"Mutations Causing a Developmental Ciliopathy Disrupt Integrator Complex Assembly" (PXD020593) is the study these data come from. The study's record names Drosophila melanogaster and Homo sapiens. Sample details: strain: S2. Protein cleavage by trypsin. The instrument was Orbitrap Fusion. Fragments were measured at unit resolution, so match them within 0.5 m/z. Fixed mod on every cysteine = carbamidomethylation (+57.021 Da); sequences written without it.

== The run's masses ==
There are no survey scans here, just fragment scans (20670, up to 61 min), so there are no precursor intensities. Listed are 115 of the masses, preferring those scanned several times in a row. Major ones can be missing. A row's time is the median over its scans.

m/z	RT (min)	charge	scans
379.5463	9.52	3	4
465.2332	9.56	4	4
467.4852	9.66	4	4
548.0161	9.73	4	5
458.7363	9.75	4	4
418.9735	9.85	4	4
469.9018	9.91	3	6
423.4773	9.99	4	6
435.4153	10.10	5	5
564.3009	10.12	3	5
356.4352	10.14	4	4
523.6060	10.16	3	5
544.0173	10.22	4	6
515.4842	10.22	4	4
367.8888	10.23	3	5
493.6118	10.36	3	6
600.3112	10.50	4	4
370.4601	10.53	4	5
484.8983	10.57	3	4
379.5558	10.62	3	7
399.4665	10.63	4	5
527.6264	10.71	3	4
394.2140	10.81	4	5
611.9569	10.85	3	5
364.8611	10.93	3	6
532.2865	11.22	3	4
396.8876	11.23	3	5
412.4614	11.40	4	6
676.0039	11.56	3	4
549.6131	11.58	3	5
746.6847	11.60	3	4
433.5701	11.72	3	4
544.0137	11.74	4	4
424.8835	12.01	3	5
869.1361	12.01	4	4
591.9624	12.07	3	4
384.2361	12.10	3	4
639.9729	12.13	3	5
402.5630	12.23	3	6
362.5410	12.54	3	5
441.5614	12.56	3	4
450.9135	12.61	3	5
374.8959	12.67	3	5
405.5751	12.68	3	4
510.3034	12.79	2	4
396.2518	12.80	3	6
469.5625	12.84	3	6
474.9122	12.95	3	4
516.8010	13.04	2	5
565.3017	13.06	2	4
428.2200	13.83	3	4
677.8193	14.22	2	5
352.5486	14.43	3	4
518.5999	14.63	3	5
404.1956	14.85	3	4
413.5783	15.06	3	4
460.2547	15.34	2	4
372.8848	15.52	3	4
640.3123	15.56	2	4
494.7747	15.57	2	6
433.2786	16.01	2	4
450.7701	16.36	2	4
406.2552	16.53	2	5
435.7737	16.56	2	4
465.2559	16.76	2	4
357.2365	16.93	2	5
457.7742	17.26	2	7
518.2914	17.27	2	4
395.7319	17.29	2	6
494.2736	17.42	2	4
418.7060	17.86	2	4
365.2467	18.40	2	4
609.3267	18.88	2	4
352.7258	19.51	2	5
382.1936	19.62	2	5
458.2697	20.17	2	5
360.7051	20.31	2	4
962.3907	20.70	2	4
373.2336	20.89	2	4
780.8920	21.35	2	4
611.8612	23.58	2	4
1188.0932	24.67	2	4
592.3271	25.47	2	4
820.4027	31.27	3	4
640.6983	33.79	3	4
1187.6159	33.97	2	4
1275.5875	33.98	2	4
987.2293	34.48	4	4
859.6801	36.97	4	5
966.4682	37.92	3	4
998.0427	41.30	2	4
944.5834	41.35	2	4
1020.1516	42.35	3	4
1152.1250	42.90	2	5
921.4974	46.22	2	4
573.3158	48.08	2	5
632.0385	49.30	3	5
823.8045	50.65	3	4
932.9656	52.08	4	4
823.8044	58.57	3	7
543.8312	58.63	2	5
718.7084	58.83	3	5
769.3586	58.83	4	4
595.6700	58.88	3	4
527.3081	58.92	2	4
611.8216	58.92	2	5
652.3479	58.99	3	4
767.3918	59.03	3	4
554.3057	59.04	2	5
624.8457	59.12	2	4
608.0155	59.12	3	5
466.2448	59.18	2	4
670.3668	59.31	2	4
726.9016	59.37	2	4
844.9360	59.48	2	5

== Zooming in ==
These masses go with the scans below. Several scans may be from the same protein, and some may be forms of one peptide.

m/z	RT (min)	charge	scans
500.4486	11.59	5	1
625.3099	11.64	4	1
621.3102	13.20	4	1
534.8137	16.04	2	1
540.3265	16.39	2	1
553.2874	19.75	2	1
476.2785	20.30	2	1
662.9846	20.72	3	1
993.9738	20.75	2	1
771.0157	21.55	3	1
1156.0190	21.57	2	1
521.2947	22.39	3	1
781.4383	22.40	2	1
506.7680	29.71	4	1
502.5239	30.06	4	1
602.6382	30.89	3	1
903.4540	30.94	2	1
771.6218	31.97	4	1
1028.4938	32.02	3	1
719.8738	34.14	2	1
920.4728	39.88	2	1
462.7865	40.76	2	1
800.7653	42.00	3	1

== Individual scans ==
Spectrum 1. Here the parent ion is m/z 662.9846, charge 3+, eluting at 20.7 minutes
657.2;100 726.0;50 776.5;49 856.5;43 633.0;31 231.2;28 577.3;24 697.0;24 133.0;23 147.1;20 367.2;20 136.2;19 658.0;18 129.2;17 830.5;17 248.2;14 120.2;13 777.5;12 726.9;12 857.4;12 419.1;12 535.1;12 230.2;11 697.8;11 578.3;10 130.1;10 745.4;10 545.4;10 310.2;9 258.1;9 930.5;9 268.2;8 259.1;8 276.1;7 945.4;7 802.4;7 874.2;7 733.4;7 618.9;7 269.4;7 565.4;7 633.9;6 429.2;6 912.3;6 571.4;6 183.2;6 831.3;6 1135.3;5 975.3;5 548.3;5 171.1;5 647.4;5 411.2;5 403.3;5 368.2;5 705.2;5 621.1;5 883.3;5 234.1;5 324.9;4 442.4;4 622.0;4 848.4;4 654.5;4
Sequence: QFCTGEYRPDGVPIGYK
P(correct): 0.99
Peak annotations: 120.2 [imm. F] | 129.2 [y1-H2O] | 136.2 [imm. Y] | 147.1 [y1] | 248.2 [a2] | 258.1 [b2-H2O] | 276.1 [b2] | 310.2 [y2] | 367.2 [y3] | 368.2 [y3 isotope] | 419.1 [b3-NH3] | 577.3 [y5] | 578.3 [y5 isotope] | 618.9 [b10-H2O^2+] | 633.0 [y11^2+] | 647.4 [b11-H2O^2+] | 657.2 [precursor-H2O^3+] | 697.0 [b12-H2O^2+] | 705.2 [b6-H2O] | 726.0 [y13^2+] | 733.4 [y7] | 745.4 [b13-H2O^2+] | 776.5 [y14^2+] | 830.5 [b15-H2O^2+ or y8-H2O] | 848.4 [y8] | 856.5 [y15^2+] | 945.4 [y9]

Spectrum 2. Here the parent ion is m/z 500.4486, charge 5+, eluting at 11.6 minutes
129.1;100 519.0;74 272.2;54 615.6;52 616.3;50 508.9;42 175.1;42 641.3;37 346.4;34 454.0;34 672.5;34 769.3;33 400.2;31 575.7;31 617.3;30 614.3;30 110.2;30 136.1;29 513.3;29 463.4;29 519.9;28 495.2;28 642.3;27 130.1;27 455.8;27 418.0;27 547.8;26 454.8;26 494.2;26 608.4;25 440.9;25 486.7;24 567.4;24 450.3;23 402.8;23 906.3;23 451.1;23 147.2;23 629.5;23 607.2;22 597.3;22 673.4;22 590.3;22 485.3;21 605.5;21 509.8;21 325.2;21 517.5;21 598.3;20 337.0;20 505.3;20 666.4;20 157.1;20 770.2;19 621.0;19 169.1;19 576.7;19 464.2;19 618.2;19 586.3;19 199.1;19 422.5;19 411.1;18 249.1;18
Sequence: QAHMM(ox)SSHQLTPVQHQQLQPR
P(correct): 0.85
Close rivals: QAHM(ox)MSSHQLTPVQHQQLQPR (confidence 0.15)
Peak annotations under the best match: 157.1 [y1-H2O] | 169.1 [b3^2+] | 175.1 [y1] | 272.2 [y2] | 400.2 [y3] | 454.0 [y7^2+] | 495.2 [y4-H2O] | 513.3 [y4] | 567.4 [y9^2+] | 615.6 [y10^2+] | 641.3 [y5] | 666.4 [y11^2+] | 769.3 [y6] | 770.2 [y6 isotope] | 906.3 [y7]

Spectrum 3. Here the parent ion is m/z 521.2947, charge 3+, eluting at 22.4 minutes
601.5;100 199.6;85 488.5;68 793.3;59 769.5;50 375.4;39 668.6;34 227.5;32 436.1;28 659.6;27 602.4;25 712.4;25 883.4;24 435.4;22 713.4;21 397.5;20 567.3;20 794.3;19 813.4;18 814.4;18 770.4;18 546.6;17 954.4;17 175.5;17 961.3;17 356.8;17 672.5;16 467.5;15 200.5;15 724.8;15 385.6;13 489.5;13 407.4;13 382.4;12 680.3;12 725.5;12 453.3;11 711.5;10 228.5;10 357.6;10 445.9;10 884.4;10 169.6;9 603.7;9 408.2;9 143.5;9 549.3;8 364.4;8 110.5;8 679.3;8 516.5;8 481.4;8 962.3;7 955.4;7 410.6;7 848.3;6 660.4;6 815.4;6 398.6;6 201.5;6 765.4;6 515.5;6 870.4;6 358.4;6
Sequence: LIEDHANPALLSLR
P(correct): 0.99
Peak annotations: 375.4 [y3] | 385.6 [y7^2+] | 445.9 [b8^2+] | 453.3 [b4-H2O] | 481.4 [b9^2+] | 488.5 [y4] | 489.5 [y4 isotope] | 515.5 [precursor-H2O^3+] | 546.6 [y10^2+] | 601.5 [y5] | 602.4 [y5 isotope] | 668.6 [y12^2+] | 672.5 [y6] | 679.3 [b6] | 724.8 [y13^2+] | 769.5 [y7] | 770.4 [y7 isotope] | 793.3 [b7] | 794.3 [b7 isotope] | 883.4 [y8] | 884.4 [y8 isotope] | 954.4 [y9] | 955.4 [y9 isotope] | 961.3 [b9] | 962.3 [b9 isotope]

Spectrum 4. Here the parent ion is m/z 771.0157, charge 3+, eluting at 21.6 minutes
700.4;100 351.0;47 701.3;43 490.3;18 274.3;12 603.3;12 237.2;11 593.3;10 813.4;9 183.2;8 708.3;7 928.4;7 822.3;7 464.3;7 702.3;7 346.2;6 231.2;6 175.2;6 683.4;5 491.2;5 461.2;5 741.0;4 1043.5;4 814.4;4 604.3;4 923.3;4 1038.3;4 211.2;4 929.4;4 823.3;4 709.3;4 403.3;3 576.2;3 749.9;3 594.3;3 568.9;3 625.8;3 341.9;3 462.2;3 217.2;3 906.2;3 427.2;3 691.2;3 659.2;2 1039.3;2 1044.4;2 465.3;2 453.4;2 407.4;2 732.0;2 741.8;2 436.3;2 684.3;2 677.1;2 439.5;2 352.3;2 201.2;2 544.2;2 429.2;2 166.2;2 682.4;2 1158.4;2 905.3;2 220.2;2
Sequence: VHNIEDNTDDDDDLPLSEVR
P(correct): 0.99
Peak annotations: 175.2 [y1] | 237.2 [b2] | 274.3 [y2] | 351.0 [b3 or y6^2+] | 403.3 [y3] | 464.3 [b4] | 465.3 [b4 isotope] | 490.3 [y4] | 491.2 [y4 isotope] | 593.3 [b5] | 594.3 [b5 isotope] | 603.3 [y5] | 604.3 [y5 isotope] | 682.4 [y6-H2O] | 700.4 [y6] | 701.3 [y6 isotope] | 708.3 [b6] | 709.3 [b6 isotope] | 749.9 [b13^2+] | 813.4 [y7] | 814.4 [y7 isotope] | 822.3 [b7] | 823.3 [b7 isotope] | 923.3 [b8] | 928.4 [y8] | 929.4 [y8 isotope] | 1043.5 [y9] | 1044.4 [y9 isotope] | 1158.4 [y10]

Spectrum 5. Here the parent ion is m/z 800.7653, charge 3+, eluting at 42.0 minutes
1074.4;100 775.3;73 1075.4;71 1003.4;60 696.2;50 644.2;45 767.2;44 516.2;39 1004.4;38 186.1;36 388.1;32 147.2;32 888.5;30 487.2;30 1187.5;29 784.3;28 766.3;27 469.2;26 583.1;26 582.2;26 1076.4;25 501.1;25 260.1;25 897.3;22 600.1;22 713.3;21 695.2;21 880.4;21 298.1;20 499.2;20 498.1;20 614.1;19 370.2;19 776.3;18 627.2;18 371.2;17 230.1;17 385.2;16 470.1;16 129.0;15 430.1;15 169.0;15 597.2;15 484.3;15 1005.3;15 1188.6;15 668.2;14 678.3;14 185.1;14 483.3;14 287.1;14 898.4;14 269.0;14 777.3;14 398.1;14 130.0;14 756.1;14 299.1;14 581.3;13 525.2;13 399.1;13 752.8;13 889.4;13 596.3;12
Sequence: ANTEALLALSTQIADLMQQQLK
P(correct): 0.99
Peak annotations: 129.0 [y1-H2O] | 147.2 [y1] | 186.1 [b2] | 260.1 [y2] | 269.0 [b3-H2O] | 287.1 [b3] | 370.2 [y3-H2O] | 388.1 [y3] | 398.1 [b4-H2O] | 469.2 [b5-H2O] | 487.2 [b5] | 499.2 [y4-NH3] | 516.2 [y4] | 582.2 [b6-H2O] | 583.1 [b6-NH3] | 600.1 [b6] | 627.2 [y5-NH3] | 644.2 [y5] | 695.2 [b7-H2O] | 696.2 [b7-NH3] | 713.3 [b7] | 752.8 [y13^2+] | 766.3 [b8-H2O] | 775.3 [y6] | 776.3 [y6 isotope] | 784.3 [b8] | 880.4 [b9-NH3] | 888.5 [y7] | 889.4 [y7 isotope] | 897.3 [b9] | 898.4 [b9 isotope] | 1003.4 [y8] | 1004.4 [y8 isotope] | 1074.4 [y9] | 1075.4 [y9 isotope] | 1187.5 [y10] | 1188.6 [y10 isotope]

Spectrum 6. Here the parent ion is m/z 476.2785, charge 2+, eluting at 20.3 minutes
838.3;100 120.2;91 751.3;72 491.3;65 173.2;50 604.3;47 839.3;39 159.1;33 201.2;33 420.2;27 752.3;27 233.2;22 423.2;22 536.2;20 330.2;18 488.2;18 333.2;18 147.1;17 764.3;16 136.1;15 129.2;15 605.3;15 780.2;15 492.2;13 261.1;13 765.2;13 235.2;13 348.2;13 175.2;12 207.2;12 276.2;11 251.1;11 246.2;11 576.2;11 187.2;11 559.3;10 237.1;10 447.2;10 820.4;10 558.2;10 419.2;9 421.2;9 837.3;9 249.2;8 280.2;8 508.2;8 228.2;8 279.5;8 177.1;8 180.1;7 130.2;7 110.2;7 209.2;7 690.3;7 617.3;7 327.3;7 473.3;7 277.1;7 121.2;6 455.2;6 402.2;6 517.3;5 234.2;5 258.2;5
Sequence: ISFLASSVK
P(correct): 0.99
Peak annotations: 120.2 [imm. F] | 129.2 [y1-H2O] | 147.1 [y1] | 173.2 [a2] | 201.2 [b2] | 228.2 [y2-H2O] | 246.2 [y2] | 330.2 [b3-H2O] | 333.2 [y3] | 348.2 [b3] | 402.2 [y4-H2O] | 420.2 [y4] | 421.2 [y4 isotope] | 473.3 [y5-H2O] | 491.3 [y5] | 492.2 [y5 isotope] | 604.3 [y6] | 605.3 [y6 isotope] | 751.3 [y7] | 752.3 [y7 isotope] | 838.3 [y8] | 839.3 [y8 isotope]

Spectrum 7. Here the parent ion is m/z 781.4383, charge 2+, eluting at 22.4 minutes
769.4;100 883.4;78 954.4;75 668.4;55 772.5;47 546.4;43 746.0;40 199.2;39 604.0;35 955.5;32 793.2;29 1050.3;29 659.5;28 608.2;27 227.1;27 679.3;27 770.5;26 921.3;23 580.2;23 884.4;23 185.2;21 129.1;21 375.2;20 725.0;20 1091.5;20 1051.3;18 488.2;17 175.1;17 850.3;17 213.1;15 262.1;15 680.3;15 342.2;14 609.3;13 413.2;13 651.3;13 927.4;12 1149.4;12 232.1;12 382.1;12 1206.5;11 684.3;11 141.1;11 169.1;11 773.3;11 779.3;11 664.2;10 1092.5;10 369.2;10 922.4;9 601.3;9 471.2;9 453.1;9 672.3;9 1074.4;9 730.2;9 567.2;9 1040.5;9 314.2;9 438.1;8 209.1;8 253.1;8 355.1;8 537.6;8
Same neutral mass as scan 3, in a different charge state and at about the same time. Recurring here: scan 3's y5, y6, y7, y8, y9, y10^2+, y12^2+ and y13^2+.
Sequence: LIEDHANPALLSLR
P(correct): 0.99
Peak annotations: 175.1 [y1] | 199.2 [a2] | 209.1 [b2-H2O] | 227.1 [b2] | 375.2 [y3] | 453.1 [b4-H2O] | 471.2 [b4 or y4-NH3] | 488.2 [y4] | 546.4 [y10^2+] | 580.2 [a5] | 601.3 [y5] | 604.0 [y11^2+] | 608.2 [b5] | 609.3 [b5 isotope] | 651.3 [a6] | 668.4 [y12^2+] | 672.3 [y6] | 679.3 [b6] | 680.3 [b6 isotope] | 725.0 [y13^2+] | 769.4 [y7] | 770.5 [y7 isotope] | 772.5 [precursor-H2O^2+] | 793.2 [b7] | 883.4 [y8] | 884.4 [y8 isotope] | 954.4 [y9] | 955.5 [y9 isotope] | 1074.4 [b10] | 1091.5 [y10] | 1092.5 [y10 isotope] | 1206.5 [y11]

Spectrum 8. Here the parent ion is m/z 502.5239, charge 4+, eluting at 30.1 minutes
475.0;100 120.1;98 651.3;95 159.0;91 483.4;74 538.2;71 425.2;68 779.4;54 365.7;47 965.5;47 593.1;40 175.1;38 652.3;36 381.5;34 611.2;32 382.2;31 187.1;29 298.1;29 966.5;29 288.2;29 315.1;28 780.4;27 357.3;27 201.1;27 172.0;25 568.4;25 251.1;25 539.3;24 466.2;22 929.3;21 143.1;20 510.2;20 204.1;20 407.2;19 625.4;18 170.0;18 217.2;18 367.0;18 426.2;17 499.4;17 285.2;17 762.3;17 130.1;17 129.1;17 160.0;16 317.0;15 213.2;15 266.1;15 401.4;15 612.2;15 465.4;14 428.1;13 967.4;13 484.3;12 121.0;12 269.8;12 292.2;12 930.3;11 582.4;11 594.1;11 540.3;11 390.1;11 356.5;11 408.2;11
Sequence: MLHQTFNGIWQLLHIR
P(correct): 0.99
Peak annotations: 120.1 [imm. F] | 159.0 [imm. W] | 175.1 [y1] | 213.2 [y3^2+] | 217.2 [a2] | 269.8 [y4^2+] | 288.2 [y2] | 382.2 [b3] | 390.1 [y6^2+] | 425.2 [y3] | 426.2 [y3 isotope] | 465.4 [b8^2+] | 483.4 [y7^2+] | 510.2 [b4] | 538.2 [y4] | 539.3 [y4 isotope] | 568.4 [y9^2+] | 611.2 [b5] | 612.2 [b5 isotope] | 625.4 [y10^2+] | 651.3 [y5] | 652.3 [y5 isotope] | 779.4 [y6] | 780.4 [y6 isotope] | 929.3 [b8] | 930.3 [b8 isotope] | 965.5 [y7] | 966.5 [y7 isotope]

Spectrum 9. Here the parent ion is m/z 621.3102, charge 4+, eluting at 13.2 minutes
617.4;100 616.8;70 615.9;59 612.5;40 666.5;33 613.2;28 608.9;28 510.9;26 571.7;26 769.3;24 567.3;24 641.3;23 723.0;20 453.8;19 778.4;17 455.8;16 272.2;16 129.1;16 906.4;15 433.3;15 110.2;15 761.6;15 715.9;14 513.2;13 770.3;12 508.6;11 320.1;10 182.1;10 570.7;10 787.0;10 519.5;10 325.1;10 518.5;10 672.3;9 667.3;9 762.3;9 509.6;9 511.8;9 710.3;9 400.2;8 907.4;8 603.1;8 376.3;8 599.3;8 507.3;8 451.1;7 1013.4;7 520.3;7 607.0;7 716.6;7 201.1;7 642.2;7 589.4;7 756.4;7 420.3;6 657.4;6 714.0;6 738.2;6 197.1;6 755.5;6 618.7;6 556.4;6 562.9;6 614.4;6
Relative to scan 2, this peptide measures about 15.99 Da lighter. The peaks in common include scan 2's y3, y4, y5, y6, y7, y7^2+, y10^2+ and y11^2+.
Sequence: QAHMMSSHQLTPVQHQQLQPR
P(correct): 0.99
Peak annotations: 182.1 [b2-H2O] | 272.2 [y2] | 320.1 [b3-NH3] | 400.2 [y3] | 451.1 [b4-NH3] | 453.8 [y7^2+] | 455.8 [b8^2+] | 513.2 [y4] | 567.3 [b10-H2O^2+ or y9^2+] | 570.7 [y14^3+] | 615.9 [y10^2+] | 616.8 [precursor-H2O^4+] | 641.3 [y5] | 642.2 [y5 isotope] | 666.5 [y11^2+] | 672.3 [y17^3+] | 715.9 [b13-H2O^2+ or y18^3+] | 723.0 [y12^2+] | 769.3 [y6] | 770.3 [y6 isotope] | 787.0 [y13^2+] | 906.4 [y7] | 907.4 [y7 isotope]

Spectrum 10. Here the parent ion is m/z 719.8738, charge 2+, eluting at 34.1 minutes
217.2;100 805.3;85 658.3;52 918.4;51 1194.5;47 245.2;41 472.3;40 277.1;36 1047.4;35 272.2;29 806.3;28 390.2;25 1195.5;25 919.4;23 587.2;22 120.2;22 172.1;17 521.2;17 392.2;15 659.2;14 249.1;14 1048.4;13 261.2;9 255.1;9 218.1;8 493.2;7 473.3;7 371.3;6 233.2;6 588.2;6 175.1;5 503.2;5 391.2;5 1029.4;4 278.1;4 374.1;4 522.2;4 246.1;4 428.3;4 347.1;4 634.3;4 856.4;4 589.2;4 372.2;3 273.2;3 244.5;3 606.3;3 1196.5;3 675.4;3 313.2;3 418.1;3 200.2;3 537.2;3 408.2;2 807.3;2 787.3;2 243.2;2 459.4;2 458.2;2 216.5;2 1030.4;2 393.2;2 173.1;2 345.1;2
Sequence: MIFELFADTVPR
P(correct): 0.99
Peak annotations: 120.2 [imm. F] | 175.1 [y1] | 217.2 [a2] | 245.2 [b2] | 255.1 [y2-NH3] | 272.2 [y2] | 371.3 [y3] | 374.1 [b3-H2O] | 392.2 [b3] | 393.2 [b3 isotope] | 472.3 [y4] | 473.3 [y4 isotope] | 493.2 [a4] | 503.2 [b4-H2O] | 521.2 [b4] | 522.2 [b4 isotope] | 587.2 [y5] | 588.2 [y5 isotope] | 606.3 [a5] | 634.3 [b5] | 658.3 [y6] | 659.2 [y6 isotope] | 787.3 [y7-H2O] | 805.3 [y7] | 806.3 [y7 isotope] | 918.4 [y8] | 919.4 [y8 isotope] | 1029.4 [y9-H2O] | 1047.4 [y9] | 1048.4 [y9 isotope] | 1194.5 [y10] | 1195.5 [y10 isotope]

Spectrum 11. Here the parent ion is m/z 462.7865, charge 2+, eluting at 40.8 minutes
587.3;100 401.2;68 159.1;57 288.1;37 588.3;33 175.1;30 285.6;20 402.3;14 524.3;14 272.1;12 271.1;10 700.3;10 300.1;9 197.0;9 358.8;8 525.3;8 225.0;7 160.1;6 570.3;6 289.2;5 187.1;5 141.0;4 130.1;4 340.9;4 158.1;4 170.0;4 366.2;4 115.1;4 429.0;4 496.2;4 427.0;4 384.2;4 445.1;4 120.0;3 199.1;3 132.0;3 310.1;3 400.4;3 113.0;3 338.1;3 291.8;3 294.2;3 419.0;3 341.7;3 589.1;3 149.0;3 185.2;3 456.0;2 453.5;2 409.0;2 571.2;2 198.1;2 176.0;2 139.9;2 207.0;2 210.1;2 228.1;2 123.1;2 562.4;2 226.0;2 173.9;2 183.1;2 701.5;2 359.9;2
Sequence: (pyro)-QLIWLLR
P(correct): 0.99
Peak annotations: 159.1 [imm. W] | 175.1 [y1] | 197.0 [a2] | 207.0 [b2-H2O] | 225.0 [b2] | 271.1 [y2-NH3] | 288.1 [y2] | 310.1 [a3] | 338.1 [b3] | 384.2 [y3-NH3] | 401.2 [y3] | 402.3 [y3 isotope] | 524.3 [b4] | 570.3 [y4-NH3] | 571.2 [y4-NH3 isotope] | 587.3 [y4] | 588.3 [y4 isotope] | 700.3 [y5]

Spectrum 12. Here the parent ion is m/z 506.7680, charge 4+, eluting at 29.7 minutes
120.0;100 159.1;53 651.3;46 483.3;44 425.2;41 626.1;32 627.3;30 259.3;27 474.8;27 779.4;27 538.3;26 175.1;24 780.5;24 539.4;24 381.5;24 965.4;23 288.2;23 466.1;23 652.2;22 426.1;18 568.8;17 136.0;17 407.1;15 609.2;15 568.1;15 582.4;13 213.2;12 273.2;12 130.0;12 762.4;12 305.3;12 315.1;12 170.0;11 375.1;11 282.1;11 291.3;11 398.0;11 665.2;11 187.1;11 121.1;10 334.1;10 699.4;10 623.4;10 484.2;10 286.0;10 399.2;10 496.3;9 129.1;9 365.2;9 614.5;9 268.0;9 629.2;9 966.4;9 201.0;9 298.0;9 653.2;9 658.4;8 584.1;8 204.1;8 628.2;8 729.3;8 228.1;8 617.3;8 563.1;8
Against scan 8, this peptide measures about 16.98 Da heavier. The peaks in common include that scan's y3, y3^2+, y4, y5, y6, y7, y7^2+ and y9^2+.
Sequence: M(ox)LHQTFN(deam)GIWQLLHIR
P(correct): 0.90
Peak annotations: 120.0 [imm. F] | 159.1 [imm. W] | 175.1 [y1] | 213.2 [y3^2+] | 288.2 [y2] | 425.2 [y3] | 483.3 [y7^2+] | 538.3 [y4] | 568.8 [y9^2+] | 609.2 [b5-H2O] | 623.4 [b10^2+] | 626.1 [y10^2+] | 651.3 [y5] | 652.2 [y5 isotope] | 699.4 [y11^2+] | 762.4 [y6-NH3] | 779.4 [y6] | 965.4 [y7] | 966.4 [y7 isotope]

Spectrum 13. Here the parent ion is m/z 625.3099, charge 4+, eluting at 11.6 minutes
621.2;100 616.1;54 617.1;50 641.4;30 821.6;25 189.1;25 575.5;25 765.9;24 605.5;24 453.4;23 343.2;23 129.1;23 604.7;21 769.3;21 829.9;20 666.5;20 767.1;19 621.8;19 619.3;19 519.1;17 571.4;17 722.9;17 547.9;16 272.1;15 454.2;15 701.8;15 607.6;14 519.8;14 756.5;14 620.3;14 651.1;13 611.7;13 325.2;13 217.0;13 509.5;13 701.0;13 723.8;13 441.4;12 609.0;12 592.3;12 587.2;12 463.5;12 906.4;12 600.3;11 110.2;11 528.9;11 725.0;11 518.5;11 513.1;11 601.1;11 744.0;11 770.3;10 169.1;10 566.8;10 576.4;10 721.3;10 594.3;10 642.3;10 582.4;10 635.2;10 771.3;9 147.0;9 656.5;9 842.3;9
The same neutral mass as scan 2, at another charge and at about the same time. A modification may sit on another residue here, which would move the fragments between the two sites. The peaks in common include that scan's b3^2+, y2, y4, y5, y6, y7, y10^2+ and y11^2+.
Sequence: QAHM(ox)MSSHQLTPVQHQQLQPR
P(correct): 0.50
Close rivals: QAHMM(ox)SSHQLTPVQHQQLQPR (confidence 0.45)
Peak annotations under the best match: 110.2 [imm. H] | 169.1 [b3^2+] | 272.1 [y2] | 513.1 [y4] | 616.1 [y10^2+] | 621.2 [precursor-H2O^4+] | 641.4 [y5] | 642.3 [y5 isotope] | 666.5 [y11^2+] | 722.9 [y12^2+] | 769.3 [y6] | 770.3 [y6 isotope] | 906.4 [y7]

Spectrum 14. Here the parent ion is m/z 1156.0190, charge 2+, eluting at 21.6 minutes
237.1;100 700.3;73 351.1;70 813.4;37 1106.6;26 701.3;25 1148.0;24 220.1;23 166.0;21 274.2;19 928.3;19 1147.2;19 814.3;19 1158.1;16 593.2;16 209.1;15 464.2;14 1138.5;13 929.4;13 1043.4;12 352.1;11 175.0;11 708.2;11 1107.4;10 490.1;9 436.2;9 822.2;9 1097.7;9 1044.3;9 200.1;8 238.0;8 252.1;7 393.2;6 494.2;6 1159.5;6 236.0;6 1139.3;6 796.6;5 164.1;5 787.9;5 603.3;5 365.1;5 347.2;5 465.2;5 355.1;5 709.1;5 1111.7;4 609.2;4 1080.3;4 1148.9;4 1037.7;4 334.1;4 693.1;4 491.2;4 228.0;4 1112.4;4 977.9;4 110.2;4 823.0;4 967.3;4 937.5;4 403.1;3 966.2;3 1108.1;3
The same neutral mass as scan 4, at another charge and at about the same time. The peaks in common include that scan's y2, y3, y4, y5, y6, y7, y8 and y9.
Sequence: VHNIEDNTDDDDDLPLSEVR
P(correct): 0.99
Peak annotations: 175.0 [y1] | 209.1 [a2] | 237.1 [b2] | 274.2 [y2] | 334.1 [b3-NH3] | 351.1 [b3] | 352.1 [b3 isotope] | 403.1 [y3] | 436.2 [a4] | 464.2 [b4] | 465.2 [b4 isotope] | 490.1 [y4] | 491.2 [y4 isotope] | 593.2 [b5] | 603.3 [y5] | 700.3 [y6] | 701.3 [y6 isotope] | 708.2 [b6] | 709.1 [b6 isotope] | 813.4 [y7] | 814.3 [y7 isotope] | 822.2 [b7] | 823.0 [b7 isotope] | 928.3 [y8] | 929.4 [y8 isotope] | 1043.4 [y9] | 1044.3 [y9 isotope] | 1106.6 [y19^2+] | 1147.2 [precursor-H2O^2+]

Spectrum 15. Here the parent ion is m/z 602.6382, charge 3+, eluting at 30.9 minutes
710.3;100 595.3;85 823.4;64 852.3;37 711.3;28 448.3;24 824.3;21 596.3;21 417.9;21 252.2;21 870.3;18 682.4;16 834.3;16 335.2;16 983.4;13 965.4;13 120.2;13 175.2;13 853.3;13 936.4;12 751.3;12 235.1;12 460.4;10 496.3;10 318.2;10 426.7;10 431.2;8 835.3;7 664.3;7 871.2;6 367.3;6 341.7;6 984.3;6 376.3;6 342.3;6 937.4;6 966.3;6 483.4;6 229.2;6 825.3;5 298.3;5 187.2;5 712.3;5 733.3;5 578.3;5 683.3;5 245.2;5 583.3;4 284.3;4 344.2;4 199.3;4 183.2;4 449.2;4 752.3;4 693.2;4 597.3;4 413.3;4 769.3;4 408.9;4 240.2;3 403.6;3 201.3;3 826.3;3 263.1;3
Sequence: NHPFVSSTLLDFLCR
P(correct): 0.99
Peak annotations: 120.2 [imm. F] | 175.2 [y1] | 235.1 [b2-NH3] | 252.2 [b2] | 318.2 [y2-NH3] | 335.2 [y2] | 341.7 [b6^2+] | 426.7 [b8-H2O^2+] | 431.2 [y3-NH3] | 448.3 [y3] | 449.2 [y3 isotope] | 496.3 [b4] | 595.3 [y4 or b5] | 664.3 [b6-H2O] | 682.4 [b6] | 683.3 [b6 isotope] | 693.2 [y5-NH3] | 710.3 [y5] | 711.3 [y5 isotope] | 751.3 [b7-H2O] | 752.3 [b7-H2O isotope] | 769.3 [b7] | 823.4 [y6] | 824.3 [y6 isotope] | 852.3 [b8-H2O] | 853.3 [b8-H2O isotope] | 870.3 [b8] | 871.2 [b8 isotope] | 936.4 [y7] | 937.4 [y7 isotope] | 983.4 [b9] | 984.3 [b9 isotope]

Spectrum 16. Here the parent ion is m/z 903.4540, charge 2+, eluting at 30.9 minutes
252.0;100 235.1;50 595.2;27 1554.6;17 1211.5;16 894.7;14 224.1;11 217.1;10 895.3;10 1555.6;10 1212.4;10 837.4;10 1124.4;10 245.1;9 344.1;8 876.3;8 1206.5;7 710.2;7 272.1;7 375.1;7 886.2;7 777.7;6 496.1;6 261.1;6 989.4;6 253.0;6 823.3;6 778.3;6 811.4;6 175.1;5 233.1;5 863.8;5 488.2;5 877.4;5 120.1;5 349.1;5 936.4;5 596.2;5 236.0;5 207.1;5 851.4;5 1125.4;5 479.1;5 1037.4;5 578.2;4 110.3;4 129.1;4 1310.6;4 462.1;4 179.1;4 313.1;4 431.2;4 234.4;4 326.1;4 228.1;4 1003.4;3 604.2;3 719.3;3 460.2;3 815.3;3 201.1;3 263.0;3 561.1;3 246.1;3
The same neutral mass as scan 15, at another charge and at about the same time. Recurring here: that scan's b2, b4, y1, y5, y6 and y7.
Sequence: NHPFVSSTLLDFLCR
P(correct): 0.99
Peak annotations: 120.1 [imm. F] | 175.1 [y1] | 224.1 [a2] | 235.1 [b2-NH3] | 252.0 [b2] | 349.1 [b3] | 479.1 [b4-NH3] | 496.1 [b4] | 595.2 [b5 or y4] | 710.2 [y5] | 777.7 [y13^2+] | 823.3 [y6] | 837.4 [y14-H2O^2+] | 895.3 [precursor-NH3^2+] | 936.4 [y7] | 1037.4 [y8] | 1124.4 [y9] | 1125.4 [y9 isotope] | 1211.5 [y10 or b11] | 1310.6 [y11] | 1554.6 [y13] | 1555.6 [y13 isotope]

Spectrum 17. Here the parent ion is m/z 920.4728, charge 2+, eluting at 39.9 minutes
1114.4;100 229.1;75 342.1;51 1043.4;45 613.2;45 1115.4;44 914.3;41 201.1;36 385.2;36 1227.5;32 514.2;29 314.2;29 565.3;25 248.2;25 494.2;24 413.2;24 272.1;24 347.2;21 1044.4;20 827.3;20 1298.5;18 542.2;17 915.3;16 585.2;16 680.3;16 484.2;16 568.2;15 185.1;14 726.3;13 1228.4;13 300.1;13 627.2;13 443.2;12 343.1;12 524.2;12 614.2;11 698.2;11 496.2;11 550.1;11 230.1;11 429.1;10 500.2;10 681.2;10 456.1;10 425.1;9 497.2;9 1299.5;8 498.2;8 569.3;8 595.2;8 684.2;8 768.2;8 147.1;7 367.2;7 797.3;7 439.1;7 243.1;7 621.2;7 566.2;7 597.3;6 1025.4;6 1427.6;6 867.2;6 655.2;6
Sequence: VELAEAIAESFDAFVTK
P(correct): 0.99
Peak annotations: 147.1 [y1] | 201.1 [a2] | 229.1 [b2] | 248.2 [y2] | 314.2 [a3] | 342.1 [b3] | 347.2 [y3] | 385.2 [a4] | 413.2 [b4] | 494.2 [y4] | 514.2 [a5] | 524.2 [b5-H2O] | 542.2 [b5] | 565.3 [y5] | 566.2 [y5 isotope] | 585.2 [a6] | 595.2 [b6-H2O] | 613.2 [b6] | 614.2 [b6 isotope] | 680.3 [y6] | 726.3 [b7] | 797.3 [b8] | 827.3 [y7] | 914.3 [y8] | 915.3 [y8 isotope] | 1025.4 [y9-H2O] | 1043.4 [y9] | 1044.4 [y9 isotope] | 1114.4 [y10] | 1115.4 [y10 isotope] | 1227.5 [y11] | 1228.4 [y11 isotope] | 1298.5 [y12] | 1299.5 [y12 isotope] | 1427.6 [y13]

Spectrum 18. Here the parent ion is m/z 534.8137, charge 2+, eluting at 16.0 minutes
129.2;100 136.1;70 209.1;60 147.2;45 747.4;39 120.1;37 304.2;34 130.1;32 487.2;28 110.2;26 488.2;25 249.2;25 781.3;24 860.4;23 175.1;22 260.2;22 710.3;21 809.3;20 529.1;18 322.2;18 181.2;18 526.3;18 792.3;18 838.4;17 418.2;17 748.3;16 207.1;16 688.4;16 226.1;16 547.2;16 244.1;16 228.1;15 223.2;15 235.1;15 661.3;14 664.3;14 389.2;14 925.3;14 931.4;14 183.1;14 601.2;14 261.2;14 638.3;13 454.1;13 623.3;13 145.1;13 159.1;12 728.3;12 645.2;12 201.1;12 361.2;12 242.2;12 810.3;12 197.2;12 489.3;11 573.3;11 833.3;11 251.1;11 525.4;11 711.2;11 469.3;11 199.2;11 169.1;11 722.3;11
Sequence: HALPAGYVLK
P(correct): 0.99
Peak annotations: 129.2 [y1-H2O] | 136.1 [imm. Y] | 147.2 [y1] | 181.2 [a2] | 209.1 [b2] | 242.2 [y2-H2O] | 260.2 [y2] | 304.2 [b3-H2O] | 322.2 [b3] | 547.2 [b6] | 710.3 [b7] | 711.2 [b7 isotope] | 747.4 [y7] | 748.3 [y7 isotope] | 860.4 [y8] | 931.4 [y9]

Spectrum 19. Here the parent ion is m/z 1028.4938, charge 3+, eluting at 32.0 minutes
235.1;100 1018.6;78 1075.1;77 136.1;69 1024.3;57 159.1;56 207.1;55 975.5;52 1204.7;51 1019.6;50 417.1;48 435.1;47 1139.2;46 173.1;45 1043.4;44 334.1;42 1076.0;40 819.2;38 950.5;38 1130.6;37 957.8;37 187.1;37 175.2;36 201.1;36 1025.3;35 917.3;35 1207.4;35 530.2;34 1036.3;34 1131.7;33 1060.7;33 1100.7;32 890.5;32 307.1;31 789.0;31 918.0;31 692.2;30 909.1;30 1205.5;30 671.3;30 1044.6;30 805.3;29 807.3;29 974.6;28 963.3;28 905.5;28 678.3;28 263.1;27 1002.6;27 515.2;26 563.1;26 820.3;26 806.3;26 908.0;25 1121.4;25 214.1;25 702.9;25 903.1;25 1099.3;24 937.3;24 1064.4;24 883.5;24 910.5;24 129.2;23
Sequence: SFVTLQMQISGLSDKEMHDMLSQAVCK
P(correct): 0.90
Peak annotations: 207.1 [a2] | 235.1 [b2] | 307.1 [y2] | 334.1 [b3] | 435.1 [b4] | 678.3 [b18^3+] | 692.2 [y6] | 789.0 [y13^2+] | 805.3 [y7] | 807.3 [b7] | 937.3 [y16-H2O^2+] | 950.5 [y25^3+] | 1018.6 [y18^2+] | 1075.1 [y19^2+] | 1139.2 [y20^2+] | 1204.7 [y21^2+]

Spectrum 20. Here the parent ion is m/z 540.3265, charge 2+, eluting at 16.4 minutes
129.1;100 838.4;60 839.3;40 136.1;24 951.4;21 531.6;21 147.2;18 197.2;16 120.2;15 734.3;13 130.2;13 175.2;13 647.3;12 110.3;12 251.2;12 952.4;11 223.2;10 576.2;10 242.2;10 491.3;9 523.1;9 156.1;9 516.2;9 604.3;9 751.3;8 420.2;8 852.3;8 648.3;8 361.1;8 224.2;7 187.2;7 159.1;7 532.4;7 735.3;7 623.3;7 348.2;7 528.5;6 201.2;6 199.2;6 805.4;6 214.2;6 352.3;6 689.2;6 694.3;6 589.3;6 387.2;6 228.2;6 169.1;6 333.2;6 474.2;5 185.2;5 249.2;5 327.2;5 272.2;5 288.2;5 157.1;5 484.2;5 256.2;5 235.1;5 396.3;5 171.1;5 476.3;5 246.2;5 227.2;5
Against scan 6, this peptide measures about 128.10 Da heavier. Recurring here: scan 6's y1, y3, y4, y5, y6, y7 and y8. Shifted by that mass: scan 6's b3 to 476.3 (b4 here).
Sequence: KISFLASSVK
P(correct): 0.99
Peak annotations: 120.2 [imm. F] | 129.1 [y1-H2O] | 147.2 [y1] | 214.2 [a2] | 228.2 [y2-H2O] | 242.2 [b2] | 333.2 [y3] | 420.2 [y4] | 474.2 [y5-NH3] | 476.3 [b4] | 491.3 [y5] | 589.3 [b5] | 604.3 [y6] | 734.3 [y7-NH3] | 735.3 [y7-NH3 isotope] | 751.3 [y7] | 838.4 [y8] | 839.3 [y8 isotope] | 951.4 [y9] | 952.4 [y9 isotope]

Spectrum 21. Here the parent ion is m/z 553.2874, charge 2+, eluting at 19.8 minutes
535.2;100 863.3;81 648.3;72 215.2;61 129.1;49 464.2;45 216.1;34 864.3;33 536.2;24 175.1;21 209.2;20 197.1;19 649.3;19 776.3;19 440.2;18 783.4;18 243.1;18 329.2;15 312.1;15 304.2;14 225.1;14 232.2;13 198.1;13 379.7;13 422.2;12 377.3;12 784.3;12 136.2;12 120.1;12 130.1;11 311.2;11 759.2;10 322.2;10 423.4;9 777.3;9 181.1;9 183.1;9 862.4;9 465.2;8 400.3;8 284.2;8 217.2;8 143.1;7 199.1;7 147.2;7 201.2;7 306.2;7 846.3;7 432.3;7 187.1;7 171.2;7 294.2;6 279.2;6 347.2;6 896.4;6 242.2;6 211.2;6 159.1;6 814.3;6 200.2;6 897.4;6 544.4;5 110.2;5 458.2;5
Sequence: ELSQLASAMR
P(correct): 0.99
Peak annotations: 175.1 [y1] | 215.2 [a2] | 225.1 [b2-H2O] | 243.1 [b2] | 306.2 [y2] | 312.1 [b3-H2O] | 377.3 [y3] | 432.3 [y8^2+] | 440.2 [b4-H2O] | 458.2 [b4] | 464.2 [y4] | 465.2 [y4 isotope] | 535.2 [y5] | 536.2 [y5 isotope] | 544.4 [precursor-H2O^2+] | 648.3 [y6] | 649.3 [y6 isotope] | 776.3 [y7] | 777.3 [y7 isotope] | 783.4 [b8-NH3] | 846.3 [y8-NH3] | 863.3 [y8] | 864.3 [y8 isotope]

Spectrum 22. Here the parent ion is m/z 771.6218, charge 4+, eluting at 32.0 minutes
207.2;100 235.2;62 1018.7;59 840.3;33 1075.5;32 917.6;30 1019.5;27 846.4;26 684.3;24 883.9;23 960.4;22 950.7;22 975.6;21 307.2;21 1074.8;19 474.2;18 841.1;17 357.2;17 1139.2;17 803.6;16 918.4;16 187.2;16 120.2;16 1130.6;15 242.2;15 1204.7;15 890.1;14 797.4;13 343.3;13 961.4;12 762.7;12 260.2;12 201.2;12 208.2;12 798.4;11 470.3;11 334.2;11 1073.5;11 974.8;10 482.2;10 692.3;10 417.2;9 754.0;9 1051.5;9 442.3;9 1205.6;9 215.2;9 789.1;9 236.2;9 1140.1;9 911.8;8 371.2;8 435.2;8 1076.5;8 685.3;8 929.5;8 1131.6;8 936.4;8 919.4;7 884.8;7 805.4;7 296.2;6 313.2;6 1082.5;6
Same neutral mass as scan 19, in a different charge state and at about the same time. Recurring here: scan 19's y2, y6, y7, y13^2+, y18^2+, y20^2+, y21^2+ and y25^3+.
Sequence: SFVTLQMQISGLSDKEMHDMLSQAVCK
P(correct): 0.99
Peak annotations: 120.2 [imm. F] | 207.2 [a2] | 235.2 [b2] | 307.2 [y2] | 334.2 [b3] | 417.2 [b4-H2O] | 435.2 [b4] | 692.3 [y6] | 789.1 [y13^2+] | 803.6 [y21^3+] | 805.4 [y7] | 840.3 [y22-H2O^3+] | 846.4 [y14^2+ or y22^3+] | 883.9 [y23^3+] | 890.1 [y15^2+] | 917.6 [y24^3+ or b8-H2O] | 936.4 [y8] | 950.7 [y25^3+] | 974.8 [y17^2+] | 1018.7 [y18^2+] | 1051.5 [y9] | 1074.8 [b19^2+] | 1139.2 [y20^2+] | 1204.7 [y21^2+]

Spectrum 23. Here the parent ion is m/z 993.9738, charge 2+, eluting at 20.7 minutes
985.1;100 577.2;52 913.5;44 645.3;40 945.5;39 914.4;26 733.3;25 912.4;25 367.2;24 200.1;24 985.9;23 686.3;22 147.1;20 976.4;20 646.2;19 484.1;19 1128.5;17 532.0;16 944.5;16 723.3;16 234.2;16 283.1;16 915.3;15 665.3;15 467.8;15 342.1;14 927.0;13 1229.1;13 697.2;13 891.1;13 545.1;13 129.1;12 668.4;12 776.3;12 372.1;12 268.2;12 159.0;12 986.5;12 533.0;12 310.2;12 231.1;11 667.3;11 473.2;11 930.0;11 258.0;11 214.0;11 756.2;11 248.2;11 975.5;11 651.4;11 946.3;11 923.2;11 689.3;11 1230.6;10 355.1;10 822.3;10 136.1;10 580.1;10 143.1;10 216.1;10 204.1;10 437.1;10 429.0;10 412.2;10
Same neutral mass as scan 1, at another charge and at about the same time. Recurring here: that scan's y1, y2, y3, y5, y7 and y9.
Sequence: QFCTGEYRPDGVPIGYK
P(correct): 0.99
Peak annotations: 129.1 [y1-H2O] | 136.1 [imm. Y] | 147.1 [y1] | 258.0 [b2-H2O] | 310.2 [y2] | 367.2 [y3] | 473.2 [y9^2+] | 577.2 [y5] | 723.3 [b6] | 733.3 [y7] | 930.0 [y16^2+] | 945.5 [y9] | 946.3 [y9 isotope] | 985.1 [precursor-H2O^2+]

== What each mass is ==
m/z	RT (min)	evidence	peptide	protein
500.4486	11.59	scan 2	QAHMM(ox)SSHQLTPVQHQQLQPR (site uncertain)	RE57643p (Q494L8)
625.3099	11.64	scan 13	QAHM(ox)MSSHQLTPVQHQQLQPR (site uncertain)	RE57643p (Q494L8)
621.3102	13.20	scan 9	QAHMMSSHQLTPVQHQQLQPR	RE57643p (Q494L8)
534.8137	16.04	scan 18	HALPAGYVLK	CG8635
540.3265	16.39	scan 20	KISFLASSVK	IntS3
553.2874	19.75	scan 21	ELSQLASAMR	RE57643p (Q494L8)
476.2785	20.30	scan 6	ISFLASSVK	IntS3
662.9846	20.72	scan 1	QFCTGEYRPDGVPIGYK	Peptidyl-prolyl cis-trans isomerase (Q4V5H1)
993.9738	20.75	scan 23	QFCTGEYRPDGVPIGYK	Peptidyl-prolyl cis-trans isomerase (Q4V5H1)
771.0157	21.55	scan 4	VHNIEDNTDDDDDLPLSEVR	IntS3
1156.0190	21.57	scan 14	VHNIEDNTDDDDDLPLSEVR	IntS3
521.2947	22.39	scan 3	LIEDHANPALLSLR	IntS3
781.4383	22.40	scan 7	LIEDHANPALLSLR	IntS3
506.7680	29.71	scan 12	M(ox)LHQTFN(deam)GIWQLLHIR	IntS3
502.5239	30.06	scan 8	MLHQTFNGIWQLLHIR	IntS3
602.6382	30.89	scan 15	NHPFVSSTLLDFLCR	IntS3
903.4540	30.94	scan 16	NHPFVSSTLLDFLCR	IntS3
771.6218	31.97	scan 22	SFVTLQMQISGLSDKEMHDMLSQAVCK	IntS3
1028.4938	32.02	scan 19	SFVTLQMQISGLSDKEMHDMLSQAVCK	IntS3
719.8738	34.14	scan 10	MIFELFADTVPR	Peptidyl-prolyl cis-trans isomerase (Q4V5H1)
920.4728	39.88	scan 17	VELAEAIAESFDAFVTK	IntS3
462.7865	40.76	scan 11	(pyro)-QLIWLLR	IntS3
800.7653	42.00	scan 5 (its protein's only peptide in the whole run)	ANTEALLALSTQIADLMQQQLK	Regulatory protein zeste (Q8MLN2) (rests on one peptide)

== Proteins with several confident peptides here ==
- Scans 1, 10 and 23: 2 peptides of Peptidyl-prolyl cis-trans isomerase (Dmel\CG17266, Q4V5H1). These scans cover residues 33-44 and 51-67 of its 183 residues.
- Scans 2, 9, 13 and 21: 2 peptides of RE57643p (CG3361, Q494L8). These scans cover residues 519-539 and 604-613 of its 775 residues.
- Scans 3, 4, 6, 7, 8, 11, 12, 14, 15, 16, 17, 19, 20 and 22: 9 peptides of Integrator complex subunit 3 (IntS3, Q7PLS8). These scans cover residues 34-60, 122-128, 193-206, 257-272, 289-298, 402-416, 554-573 and 580-596 of its 1068 residues.